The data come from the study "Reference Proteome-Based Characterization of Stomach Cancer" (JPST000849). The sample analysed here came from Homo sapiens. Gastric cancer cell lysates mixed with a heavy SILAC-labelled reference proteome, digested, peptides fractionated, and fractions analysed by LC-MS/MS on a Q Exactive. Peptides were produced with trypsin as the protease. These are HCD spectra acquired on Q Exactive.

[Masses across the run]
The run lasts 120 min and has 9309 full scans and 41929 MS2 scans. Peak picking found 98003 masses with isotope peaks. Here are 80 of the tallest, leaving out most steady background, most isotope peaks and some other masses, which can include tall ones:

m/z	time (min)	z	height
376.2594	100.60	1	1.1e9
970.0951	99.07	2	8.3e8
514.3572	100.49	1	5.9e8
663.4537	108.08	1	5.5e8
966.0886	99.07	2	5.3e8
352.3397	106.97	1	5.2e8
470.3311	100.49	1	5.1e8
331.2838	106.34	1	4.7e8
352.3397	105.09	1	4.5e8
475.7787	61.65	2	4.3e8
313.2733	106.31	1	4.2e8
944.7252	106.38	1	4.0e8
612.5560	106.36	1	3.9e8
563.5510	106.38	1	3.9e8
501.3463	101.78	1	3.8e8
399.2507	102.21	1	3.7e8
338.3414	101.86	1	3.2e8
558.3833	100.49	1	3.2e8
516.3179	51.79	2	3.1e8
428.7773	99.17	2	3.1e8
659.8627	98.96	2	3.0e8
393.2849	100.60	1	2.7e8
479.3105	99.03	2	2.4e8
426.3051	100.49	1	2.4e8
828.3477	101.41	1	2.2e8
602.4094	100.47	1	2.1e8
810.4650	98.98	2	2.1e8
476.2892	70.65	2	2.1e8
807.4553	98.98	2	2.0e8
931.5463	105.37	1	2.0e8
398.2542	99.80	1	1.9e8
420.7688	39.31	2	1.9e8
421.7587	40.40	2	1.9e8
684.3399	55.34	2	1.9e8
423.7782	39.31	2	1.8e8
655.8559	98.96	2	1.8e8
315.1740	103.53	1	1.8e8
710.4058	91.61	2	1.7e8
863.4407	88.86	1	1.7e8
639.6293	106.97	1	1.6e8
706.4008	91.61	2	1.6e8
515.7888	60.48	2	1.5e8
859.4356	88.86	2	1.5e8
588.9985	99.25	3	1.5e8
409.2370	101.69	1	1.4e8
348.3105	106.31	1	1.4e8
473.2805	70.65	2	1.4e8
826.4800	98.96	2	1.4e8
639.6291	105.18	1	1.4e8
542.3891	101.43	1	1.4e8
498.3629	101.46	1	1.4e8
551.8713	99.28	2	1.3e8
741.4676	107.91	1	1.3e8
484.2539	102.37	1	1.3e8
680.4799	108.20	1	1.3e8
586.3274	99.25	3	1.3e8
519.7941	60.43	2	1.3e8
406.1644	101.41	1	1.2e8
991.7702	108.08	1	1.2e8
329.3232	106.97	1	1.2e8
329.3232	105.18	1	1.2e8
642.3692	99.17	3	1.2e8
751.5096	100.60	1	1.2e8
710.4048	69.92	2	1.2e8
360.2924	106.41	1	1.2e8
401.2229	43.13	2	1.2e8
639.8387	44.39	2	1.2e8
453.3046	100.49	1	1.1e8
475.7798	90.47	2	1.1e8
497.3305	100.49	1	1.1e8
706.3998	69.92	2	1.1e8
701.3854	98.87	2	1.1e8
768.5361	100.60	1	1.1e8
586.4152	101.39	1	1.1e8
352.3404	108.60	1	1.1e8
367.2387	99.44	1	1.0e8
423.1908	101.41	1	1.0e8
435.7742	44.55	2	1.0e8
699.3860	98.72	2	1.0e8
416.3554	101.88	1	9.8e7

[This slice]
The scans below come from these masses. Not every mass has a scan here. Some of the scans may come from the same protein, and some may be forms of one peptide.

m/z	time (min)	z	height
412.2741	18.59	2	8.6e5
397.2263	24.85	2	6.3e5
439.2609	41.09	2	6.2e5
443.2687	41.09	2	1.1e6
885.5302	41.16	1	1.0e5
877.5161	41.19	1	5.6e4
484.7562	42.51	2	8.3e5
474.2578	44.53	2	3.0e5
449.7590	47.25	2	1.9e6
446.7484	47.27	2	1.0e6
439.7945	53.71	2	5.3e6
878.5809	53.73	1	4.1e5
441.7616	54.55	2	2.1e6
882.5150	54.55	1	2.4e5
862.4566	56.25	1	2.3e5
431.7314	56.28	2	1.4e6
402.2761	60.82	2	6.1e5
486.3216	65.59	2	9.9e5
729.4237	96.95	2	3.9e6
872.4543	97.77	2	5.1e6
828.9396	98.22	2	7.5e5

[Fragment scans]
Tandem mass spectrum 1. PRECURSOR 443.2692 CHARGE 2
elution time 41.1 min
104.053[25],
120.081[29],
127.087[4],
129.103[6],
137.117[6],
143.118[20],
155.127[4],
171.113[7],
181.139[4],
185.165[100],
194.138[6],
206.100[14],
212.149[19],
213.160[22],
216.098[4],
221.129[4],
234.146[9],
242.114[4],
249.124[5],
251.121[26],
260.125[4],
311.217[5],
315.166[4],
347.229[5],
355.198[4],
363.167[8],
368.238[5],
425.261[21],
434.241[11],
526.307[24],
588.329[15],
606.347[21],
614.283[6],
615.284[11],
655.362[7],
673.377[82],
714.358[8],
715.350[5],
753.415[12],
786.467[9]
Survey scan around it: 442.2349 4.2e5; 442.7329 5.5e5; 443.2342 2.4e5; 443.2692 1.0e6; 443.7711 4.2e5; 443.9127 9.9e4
Peptide: VIFTGGVGK[+8.0142]
Est. probability: 0.99
Annotated peaks:
- 155.127: y1
- 212.149: y2
- 311.217: y3
- 368.238: y4
- 425.261: y5
- 526.307: y6
- 673.377: y7
- 786.467: y8
- 213.160: b2
- 137.117: y1-18
- 194.138: y2-18
- 655.362: y7-18
- 185.165: a2
- 216.098: int(TGG)
- 221.129: int(FT-28)
- 249.124: int(FT)
- 315.166: int(TGGV)
- 363.167: int(FTGG)
- 120.081: imm. F

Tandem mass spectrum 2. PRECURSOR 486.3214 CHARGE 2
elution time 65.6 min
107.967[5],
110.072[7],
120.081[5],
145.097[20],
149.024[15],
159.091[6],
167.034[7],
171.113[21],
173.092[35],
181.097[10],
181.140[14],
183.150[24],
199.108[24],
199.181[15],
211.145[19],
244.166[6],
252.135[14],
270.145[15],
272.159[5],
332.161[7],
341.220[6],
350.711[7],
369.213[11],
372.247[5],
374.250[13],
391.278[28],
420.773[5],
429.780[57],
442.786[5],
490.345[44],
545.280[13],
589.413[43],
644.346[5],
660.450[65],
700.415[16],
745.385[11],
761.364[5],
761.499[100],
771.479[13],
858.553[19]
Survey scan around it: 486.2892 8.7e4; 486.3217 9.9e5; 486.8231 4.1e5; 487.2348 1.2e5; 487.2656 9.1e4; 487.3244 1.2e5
Peptide: LPTAVVPLR[+6.0201]
Est. probability: 0.99
Annotated peaks:
- 181.140: y1
- 391.278: y3
- 490.345: y4
- 589.413: y5
- 660.450: y6
- 761.499: y7
- 858.553: y8
- 429.780: y8^2
- 211.145: b2
- 374.250: y3-17
- 372.247: y7-18^2
- 420.773: y8-18^2
- 183.150: a2
- 145.097: int(TA-28)
- 171.113: int(AV)
- 173.092: int(TA)
- 181.097: int(PT-18)
- 199.108: int(PT)
- 252.135: int(PTA-18)
- 270.145: int(PTA)
- 272.159: int(TAV)
- 369.213: int(PTAV)

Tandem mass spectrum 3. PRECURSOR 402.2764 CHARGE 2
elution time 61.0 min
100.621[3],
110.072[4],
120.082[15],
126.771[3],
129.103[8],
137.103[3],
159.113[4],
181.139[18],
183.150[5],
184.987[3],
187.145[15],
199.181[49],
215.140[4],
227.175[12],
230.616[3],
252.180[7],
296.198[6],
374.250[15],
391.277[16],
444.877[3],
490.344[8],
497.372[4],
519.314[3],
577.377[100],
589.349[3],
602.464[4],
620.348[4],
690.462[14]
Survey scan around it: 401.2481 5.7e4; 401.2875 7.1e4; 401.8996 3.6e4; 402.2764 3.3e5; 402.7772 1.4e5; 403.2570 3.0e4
Peptide: LLSVPLR[+6.0201]
Est. probability: 0.99
Annotated peaks:
- 181.139: y1
- 391.277: y3
- 490.344: y4
- 577.377: y5
- 690.462: y6
- 227.175: b2
- 374.250: y3-17
- 296.198: b3-18
- 199.181: a2

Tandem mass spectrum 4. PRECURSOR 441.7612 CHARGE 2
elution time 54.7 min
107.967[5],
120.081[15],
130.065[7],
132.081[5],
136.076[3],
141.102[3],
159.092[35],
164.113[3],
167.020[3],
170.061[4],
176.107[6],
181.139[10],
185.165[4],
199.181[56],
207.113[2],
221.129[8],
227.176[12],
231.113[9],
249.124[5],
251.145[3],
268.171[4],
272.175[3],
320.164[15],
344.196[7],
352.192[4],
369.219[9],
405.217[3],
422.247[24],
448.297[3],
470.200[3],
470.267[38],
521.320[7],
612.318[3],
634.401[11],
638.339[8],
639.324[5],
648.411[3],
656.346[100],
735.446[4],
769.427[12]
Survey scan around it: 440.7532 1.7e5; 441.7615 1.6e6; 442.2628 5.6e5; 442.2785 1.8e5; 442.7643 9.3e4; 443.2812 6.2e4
Peptide: LLWTTSR[+6.0201]
Est. probability: 0.99
Annotated peaks:
- 181.139: y1
- 268.171: y2
- 369.219: y3
- 470.267: y4
- 656.346: y5
- 769.427: y6
- 227.176: b2
- 164.113: y1-17
- 251.145: y2-17
- 352.192: y3-17
- 638.339: y5-18
- 639.324: y5-17
- 320.164: y5-17^2
- 199.181: a2
- 159.092: imm. W

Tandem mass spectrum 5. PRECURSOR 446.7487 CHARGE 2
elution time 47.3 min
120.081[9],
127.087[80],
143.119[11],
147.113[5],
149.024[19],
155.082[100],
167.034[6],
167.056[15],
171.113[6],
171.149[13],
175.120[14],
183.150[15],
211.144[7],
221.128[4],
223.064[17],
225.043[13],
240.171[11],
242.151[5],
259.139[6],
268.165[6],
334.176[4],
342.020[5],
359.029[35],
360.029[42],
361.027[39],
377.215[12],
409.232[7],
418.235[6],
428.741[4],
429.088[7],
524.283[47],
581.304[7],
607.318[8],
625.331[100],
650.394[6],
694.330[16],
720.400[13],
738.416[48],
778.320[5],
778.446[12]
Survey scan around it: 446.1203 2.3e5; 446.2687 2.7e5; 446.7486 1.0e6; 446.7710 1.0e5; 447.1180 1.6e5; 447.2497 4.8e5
Peptide: GPLTFTTR
Est. probability: 0.99
Annotated peaks:
- 175.120: y1
- 377.215: y3
- 524.283: y4
- 625.331: y5
- 738.416: y6
- 418.235: y7^2
- 155.082: b2
- 268.165: b3
- 259.139: y2-17
- 607.318: y5-18
- 720.400: y6-18
- 409.232: y7-18^2
- 127.087: a2
- 240.171: a3
- 183.150: int(PL-28)
- 211.144: int(PL)
- 120.081: imm. F

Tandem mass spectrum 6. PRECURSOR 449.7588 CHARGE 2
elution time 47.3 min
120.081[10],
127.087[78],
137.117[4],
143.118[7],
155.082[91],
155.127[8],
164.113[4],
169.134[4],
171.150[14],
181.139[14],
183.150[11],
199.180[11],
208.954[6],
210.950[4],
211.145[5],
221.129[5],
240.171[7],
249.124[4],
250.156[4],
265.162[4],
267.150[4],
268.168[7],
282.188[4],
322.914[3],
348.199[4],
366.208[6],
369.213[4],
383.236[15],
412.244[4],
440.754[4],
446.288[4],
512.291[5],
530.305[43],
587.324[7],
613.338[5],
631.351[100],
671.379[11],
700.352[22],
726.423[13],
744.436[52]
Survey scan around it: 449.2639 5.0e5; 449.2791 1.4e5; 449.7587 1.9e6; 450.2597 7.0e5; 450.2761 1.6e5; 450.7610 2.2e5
Compared with scan 5, the neutral mass is about 6.02 Da heavier. Recurring here: that scan's b2 and b3. Moved by the same mass: that scan's y1 to 181.139, y3 to 383.236, y4 to 530.305, y5 to 631.351, y6 to 744.436.
Peptide: GPLTFTTR[+6.0201]
Est. probability: 0.99
Annotated peaks:
- 181.139: y1
- 282.188: y2
- 383.236: y3
- 530.305: y4
- 631.351: y5
- 744.436: y6
- 155.082: b2
- 268.168: b3
- 369.213: b4
- 164.113: y1-17
- 265.162: y2-17
- 366.208: y3-17
- 512.291: y4-18
- 613.338: y5-18
- 726.423: y6-18
- 412.244: y7-18^2
- 250.156: b3-18
- 127.087: a2
- 240.171: a3
- 440.754: precursor-18^2
- 183.150: int(PL-28)
- 211.145: int(PL)
- 221.129: int(TF-28)
- 249.124: int(TF)
- 120.081: imm. F

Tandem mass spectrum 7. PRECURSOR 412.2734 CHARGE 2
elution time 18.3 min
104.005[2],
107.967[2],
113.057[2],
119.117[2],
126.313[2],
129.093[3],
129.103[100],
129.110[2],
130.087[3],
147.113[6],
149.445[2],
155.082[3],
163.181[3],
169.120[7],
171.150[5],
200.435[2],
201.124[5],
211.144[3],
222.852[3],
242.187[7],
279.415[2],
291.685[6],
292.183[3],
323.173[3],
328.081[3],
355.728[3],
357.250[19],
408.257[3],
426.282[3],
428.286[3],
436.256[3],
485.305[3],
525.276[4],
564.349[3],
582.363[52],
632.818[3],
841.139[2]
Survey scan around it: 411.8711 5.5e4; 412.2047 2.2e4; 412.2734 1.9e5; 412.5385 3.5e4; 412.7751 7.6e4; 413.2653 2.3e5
Peptide: LKPGAPLK
Est. probability: 0.90
Annotated peaks:
- 147.113: y1
- 357.250: y3
- 428.286: y4
- 485.305: y5
- 582.363: y6
- 291.685: y6^2
- 355.728: y7^2
- 242.187: b2
- 564.349: b6
- 129.103: y1-18
- 130.087: y1-17
- 323.173: int(PGAP)
- 436.256: int(PGAPL)

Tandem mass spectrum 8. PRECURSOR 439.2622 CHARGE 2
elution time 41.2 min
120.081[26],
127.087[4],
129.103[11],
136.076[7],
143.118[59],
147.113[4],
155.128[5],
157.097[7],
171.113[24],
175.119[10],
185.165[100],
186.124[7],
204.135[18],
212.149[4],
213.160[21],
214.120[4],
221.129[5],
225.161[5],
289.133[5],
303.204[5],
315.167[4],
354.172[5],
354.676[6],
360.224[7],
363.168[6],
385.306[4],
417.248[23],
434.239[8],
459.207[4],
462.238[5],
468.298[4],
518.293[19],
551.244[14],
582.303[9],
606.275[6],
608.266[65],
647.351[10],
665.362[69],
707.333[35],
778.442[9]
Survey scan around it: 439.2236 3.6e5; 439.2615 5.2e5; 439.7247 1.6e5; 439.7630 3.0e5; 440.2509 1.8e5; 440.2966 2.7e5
Relative to scan 1, the neutral mass is about 8.01 Da lighter. Shared peaks include that scan's b2. Moved by the same mass: that scan's y1 to 147.113, y2 to 204.135, y3 to 303.204, y5 to 417.248, y7 to 665.362.
Peptide: VIFTGGVGK
Est. probability: 0.99
Annotated peaks:
- 147.113: y1
- 204.135: y2
- 303.204: y3
- 417.248: y5
- 665.362: y7
- 778.442: y8
- 213.160: b2
- 360.224: b3
- 518.293: b5
- 129.103: y1-18
- 186.124: y2-18
- 647.351: y7-18
- 185.165: a2
- 157.097: int(GV)
- 214.120: int(GGV)
- 315.167: int(TGGV)
- 363.168: int(FTGG)
- 120.081: imm. F

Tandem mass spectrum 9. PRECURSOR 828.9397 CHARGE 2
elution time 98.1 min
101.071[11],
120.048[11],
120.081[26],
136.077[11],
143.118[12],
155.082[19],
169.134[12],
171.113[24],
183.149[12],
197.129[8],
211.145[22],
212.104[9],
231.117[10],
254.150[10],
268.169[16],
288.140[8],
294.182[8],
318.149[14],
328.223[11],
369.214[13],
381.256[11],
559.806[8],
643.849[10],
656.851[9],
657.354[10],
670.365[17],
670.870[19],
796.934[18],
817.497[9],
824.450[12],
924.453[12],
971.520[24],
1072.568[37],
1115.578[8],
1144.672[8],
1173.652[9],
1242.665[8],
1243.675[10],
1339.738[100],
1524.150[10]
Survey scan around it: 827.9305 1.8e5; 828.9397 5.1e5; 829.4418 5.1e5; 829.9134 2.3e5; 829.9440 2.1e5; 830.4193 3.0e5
Peptide: GLM[+15.9949]PGLTFSNELISR[+6.0201]
Est. probability: 0.99
Annotated peaks:
- 268.169: y2
- 381.256: y3
- 824.450: y7
- 971.520: y8
- 1072.568: y9
- 1242.665: y11
- 1339.738: y12
- 670.365: y12^2
- 171.113: b2
- 318.149: b3
- 254.150: b3-64
- 143.118: a2
- 796.934: precursor-64^2
- 155.082: int(PG)
- 369.214: int(PGLT)
- 120.081: imm. F
- 670.870: y12^2 M+1
- 1243.675: y11 M+1

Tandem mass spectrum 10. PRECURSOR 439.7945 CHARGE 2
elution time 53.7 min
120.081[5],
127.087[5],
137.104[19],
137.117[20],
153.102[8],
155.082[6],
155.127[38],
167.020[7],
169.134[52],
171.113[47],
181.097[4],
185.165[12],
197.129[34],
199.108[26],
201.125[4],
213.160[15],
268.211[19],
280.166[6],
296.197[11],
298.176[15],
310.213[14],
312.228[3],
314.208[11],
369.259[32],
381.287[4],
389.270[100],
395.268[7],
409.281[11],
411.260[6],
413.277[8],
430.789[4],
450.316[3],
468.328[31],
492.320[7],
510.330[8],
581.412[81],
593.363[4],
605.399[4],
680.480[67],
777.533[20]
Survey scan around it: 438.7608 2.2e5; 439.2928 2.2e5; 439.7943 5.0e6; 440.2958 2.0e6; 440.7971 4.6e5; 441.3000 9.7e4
Peptide: TPVIVTLK[+8.0142]
Est. probability: 0.99
Annotated peaks:
- 155.127: y1
- 268.211: y2
- 369.259: y3
- 468.328: y4
- 581.412: y5
- 680.480: y6
- 777.533: y7
- 389.270: y7^2
- 199.108: b2
- 298.176: b3
- 411.260: b4
- 510.330: b5
- 137.117: y1-18
- 450.316: y4-18
- 181.097: b2-18
- 280.166: b3-18
- 492.320: b5-18
- 593.363: b6-18
- 171.113: a2
- 430.789: precursor-18^2
- 169.134: int(PV-28)
- 185.165: int(VI-28)
- 197.129: int(PV)
- 201.125: int(VT)
- 213.160: int(VI)
- 296.197: int(IVT-18)
- 310.213: int(PVI)
- 312.228: int(VIV)
- 314.208: int(IVT)
- 409.281: int(PVIV)
- 413.277: int(VIVT)

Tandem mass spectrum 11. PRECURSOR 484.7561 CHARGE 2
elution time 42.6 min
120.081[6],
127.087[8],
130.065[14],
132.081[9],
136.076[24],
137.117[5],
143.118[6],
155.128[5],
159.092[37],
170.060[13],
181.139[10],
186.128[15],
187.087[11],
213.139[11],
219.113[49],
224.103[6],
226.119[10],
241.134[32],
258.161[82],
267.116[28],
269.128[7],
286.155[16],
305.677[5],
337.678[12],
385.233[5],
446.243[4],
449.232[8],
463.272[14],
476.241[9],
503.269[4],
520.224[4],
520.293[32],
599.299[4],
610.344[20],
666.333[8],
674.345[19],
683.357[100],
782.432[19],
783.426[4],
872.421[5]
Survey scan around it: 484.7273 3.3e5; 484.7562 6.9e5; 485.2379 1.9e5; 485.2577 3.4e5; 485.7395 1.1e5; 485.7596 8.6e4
Peptide: WVYGPGGAR[+6.0201]
Est. probability: 0.99
Annotated peaks:
- 181.139: y1
- 463.272: y5
- 520.293: y6
- 683.357: y7
- 782.432: y8
- 286.155: b2
- 446.243: y5-17
- 503.269: y6-17
- 666.333: y7-17
- 258.161: a2
- 476.241: precursor-17^2
- 136.076: imm. Y
- 159.092: imm. W

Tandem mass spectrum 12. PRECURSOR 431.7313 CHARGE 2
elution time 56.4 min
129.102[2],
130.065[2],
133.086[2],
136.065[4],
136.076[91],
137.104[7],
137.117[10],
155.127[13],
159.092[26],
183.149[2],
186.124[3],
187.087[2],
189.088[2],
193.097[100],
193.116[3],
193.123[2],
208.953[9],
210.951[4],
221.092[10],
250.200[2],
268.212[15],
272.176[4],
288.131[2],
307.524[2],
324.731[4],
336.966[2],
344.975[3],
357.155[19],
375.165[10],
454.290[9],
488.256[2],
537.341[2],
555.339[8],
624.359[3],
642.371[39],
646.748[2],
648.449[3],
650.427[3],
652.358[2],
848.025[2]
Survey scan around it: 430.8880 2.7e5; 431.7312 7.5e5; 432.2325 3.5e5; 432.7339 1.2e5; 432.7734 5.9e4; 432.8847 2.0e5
Peptide: GYSTWLK[+8.0142]
Est. probability: 0.99
Annotated peaks:
- 155.127: y1
- 268.212: y2
- 454.290: y3
- 555.339: y4
- 642.371: y5
- 221.092: b2
- 137.117: y1-18
- 250.200: y2-18
- 624.359: y5-18
- 193.097: a2
- 189.088: int(ST)
- 357.155: int(STW-18)
- 375.165: int(STW)
- 136.076: imm. Y
- 159.092: imm. W

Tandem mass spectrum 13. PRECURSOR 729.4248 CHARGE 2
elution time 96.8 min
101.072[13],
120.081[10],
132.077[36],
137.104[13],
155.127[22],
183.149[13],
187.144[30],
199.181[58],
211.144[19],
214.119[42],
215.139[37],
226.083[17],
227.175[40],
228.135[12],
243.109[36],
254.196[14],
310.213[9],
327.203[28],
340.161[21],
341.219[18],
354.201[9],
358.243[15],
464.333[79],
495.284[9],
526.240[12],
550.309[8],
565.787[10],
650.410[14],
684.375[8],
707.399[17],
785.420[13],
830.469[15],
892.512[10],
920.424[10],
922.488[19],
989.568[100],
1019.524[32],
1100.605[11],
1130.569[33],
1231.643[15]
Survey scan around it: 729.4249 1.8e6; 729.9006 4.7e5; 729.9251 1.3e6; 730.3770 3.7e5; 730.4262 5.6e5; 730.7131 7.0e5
Peptide: LLNQPNQWPLVK[+8.0142]
Est. probability: 0.99
Annotated peaks:
- 155.127: y1
- 254.196: y2
- 464.333: y4
- 650.410: y5
- 892.512: y7
- 989.568: y8
- 495.284: y8^2
- 227.175: b2
- 341.219: b3
- 1100.605: y9-17
- 199.181: a2
- 183.149: int(PL-28)
- 211.144: int(PL)
- 228.135: int(LN)
- 243.109: int(NQ)
- 310.213: int(PLV)
- 340.161: int(NQP)
- 526.240: int(PNQW)
- 101.072: imm. Q

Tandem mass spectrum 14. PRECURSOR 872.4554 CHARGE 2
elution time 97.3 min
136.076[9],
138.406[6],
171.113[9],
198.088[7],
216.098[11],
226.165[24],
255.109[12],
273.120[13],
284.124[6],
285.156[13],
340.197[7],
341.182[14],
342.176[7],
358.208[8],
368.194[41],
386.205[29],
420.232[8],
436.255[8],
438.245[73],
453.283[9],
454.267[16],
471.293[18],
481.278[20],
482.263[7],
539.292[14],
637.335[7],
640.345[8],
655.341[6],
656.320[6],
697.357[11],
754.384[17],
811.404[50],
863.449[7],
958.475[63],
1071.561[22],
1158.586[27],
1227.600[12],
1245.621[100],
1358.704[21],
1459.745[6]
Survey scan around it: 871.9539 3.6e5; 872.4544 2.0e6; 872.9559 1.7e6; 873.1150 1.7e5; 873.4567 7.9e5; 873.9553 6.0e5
Peptide: LGNTISSLFGGGTTPDAK[+8.0142]
Est. probability: 0.99
Annotated peaks:
- 226.165: y2
- 438.245: y4
- 539.292: y5
- 640.345: y6
- 697.357: y7
- 754.384: y8
- 811.404: y9
- 958.475: y10
- 1071.561: y11
- 1158.586: y12
- 1245.621: y13
- 1358.704: y14
- 1459.745: y15
- 171.113: b2
- 285.156: b3
- 386.205: b4
- 420.232: y4-18
- 1227.600: y13-18
- 368.194: b4-18
- 481.278: b5-18
- 482.263: b5-17
- 655.341: b7-18
- 656.320: b7-17
- 358.208: a4
- 863.449: precursor-18^2
- 198.088: int(NT-18)
- 216.098: int(NT)
- 255.109: int(GNT-18)
- 273.120: int(GNT)
- 284.124: int(PDA)

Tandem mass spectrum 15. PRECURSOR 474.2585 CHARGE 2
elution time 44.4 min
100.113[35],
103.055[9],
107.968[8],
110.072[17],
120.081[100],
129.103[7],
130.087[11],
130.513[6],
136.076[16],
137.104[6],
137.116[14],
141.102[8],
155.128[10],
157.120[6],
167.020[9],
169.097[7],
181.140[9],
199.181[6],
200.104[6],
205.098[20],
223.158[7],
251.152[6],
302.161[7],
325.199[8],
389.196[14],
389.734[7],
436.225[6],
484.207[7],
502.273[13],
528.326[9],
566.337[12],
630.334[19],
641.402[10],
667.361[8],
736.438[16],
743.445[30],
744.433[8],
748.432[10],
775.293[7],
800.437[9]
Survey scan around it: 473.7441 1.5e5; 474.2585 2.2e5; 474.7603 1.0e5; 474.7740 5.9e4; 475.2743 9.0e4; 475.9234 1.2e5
Peptide: FGLIQSM[+15.9949]K[+8.0142]
Est. probability: 0.99
Annotated peaks:
- 155.128: y1
- 302.161: y2
- 389.196: y3
- 630.334: y5
- 800.437: y7
- 205.098: b2
- 137.116: y1-18
- 566.337: y5-64
- 120.081: imm. F

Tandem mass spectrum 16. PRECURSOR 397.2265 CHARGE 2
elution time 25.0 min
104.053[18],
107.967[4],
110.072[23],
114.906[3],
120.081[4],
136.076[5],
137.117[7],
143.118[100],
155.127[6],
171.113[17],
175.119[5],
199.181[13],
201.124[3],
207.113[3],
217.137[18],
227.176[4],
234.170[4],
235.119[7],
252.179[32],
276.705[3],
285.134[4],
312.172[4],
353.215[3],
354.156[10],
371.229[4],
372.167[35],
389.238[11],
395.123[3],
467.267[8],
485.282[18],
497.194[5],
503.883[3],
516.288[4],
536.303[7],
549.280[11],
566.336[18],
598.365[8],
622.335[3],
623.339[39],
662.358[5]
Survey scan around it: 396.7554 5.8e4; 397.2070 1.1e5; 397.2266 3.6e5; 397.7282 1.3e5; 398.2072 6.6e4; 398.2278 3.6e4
Peptide: GLSFHPK[+8.0142]
Est. probability: 0.99
Annotated peaks:
- 155.127: y1
- 252.179: y2
- 389.238: y3
- 536.303: y4
- 623.339: y5
- 312.172: y5^2
- 171.113: b2
- 137.117: y1-18
- 234.170: y2-18
- 371.229: y3-18
- 143.118: a2
- 201.124: int(LS)
- 235.119: int(HP)
- 285.134: int(FH)
- 354.156: int(SFH-18)
- 372.167: int(SFH)
- 110.072: imm. H
- 120.081: imm. F

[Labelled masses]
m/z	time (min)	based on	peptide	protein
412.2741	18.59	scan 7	LKPGAPLK	-
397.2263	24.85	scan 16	GLSFHPK[+8.0142]	COPA
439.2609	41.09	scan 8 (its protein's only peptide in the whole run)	VIFTGGVGK	CEPT1 (rests on one peptide)
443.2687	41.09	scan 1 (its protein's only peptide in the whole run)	VIFTGGVGK[+8.0142]	CEPT1 (rests on one peptide)
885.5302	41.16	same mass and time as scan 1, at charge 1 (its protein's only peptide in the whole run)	VIFTGGVGK[+8.0142]	CEPT1 (rests on one peptide)
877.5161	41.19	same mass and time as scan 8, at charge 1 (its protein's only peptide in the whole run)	VIFTGGVGK	CEPT1 (rests on one peptide)
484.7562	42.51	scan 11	WVYGPGGAR[+6.0201]	DCTN3
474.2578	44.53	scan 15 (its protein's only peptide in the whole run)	FGLIQSM[+15.9949]K[+8.0142]	IST1 (rests on one peptide)
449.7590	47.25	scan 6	GPLTFTTR[+6.0201]	MYH14
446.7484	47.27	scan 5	GPLTFTTR	MYH14
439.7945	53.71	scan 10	TPVIVTLK[+8.0142]	HYOU1
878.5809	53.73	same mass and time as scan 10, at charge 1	TPVIVTLK[+8.0142]	HYOU1
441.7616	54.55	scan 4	LLWTTSR[+6.0201]	JUP (or a close relative)
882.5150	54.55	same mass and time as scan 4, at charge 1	LLWTTSR[+6.0201]	JUP (or a close relative)
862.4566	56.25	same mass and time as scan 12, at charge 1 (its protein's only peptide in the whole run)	GYSTWLK[+8.0142]	RDX (rests on one peptide)
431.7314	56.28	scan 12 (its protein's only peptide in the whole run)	GYSTWLK[+8.0142]	RDX (rests on one peptide)
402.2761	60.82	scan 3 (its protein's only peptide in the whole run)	LLSVPLR[+6.0201]	PYCARD (rests on one peptide)
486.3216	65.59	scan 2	LPTAVVPLR[+6.0201]	LNPEP
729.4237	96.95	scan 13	LLNQPNQWPLVK[+8.0142]	JUP
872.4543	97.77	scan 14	LGNTISSLFGGGTTPDAK[+8.0142]	HYOU1
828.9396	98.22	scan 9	GLM[+15.9949]PGLTFSNELISR[+6.0201]	RRM2 (or a close relative)

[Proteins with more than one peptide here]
- Scans 4 and 13: 2 peptides of Junction plakoglobin (JUP, P14923). These scans cover residues 327-333 and 488-499 of its 745 residues. 1 of the peptides could also come from a close relative.
- Scans 10 and 14: 2 peptides of Hypoxia up-regulated protein 1 (HYOU1, Q9Y4L1). These scans cover residues 68-75 and 577-594 of its 999 residues.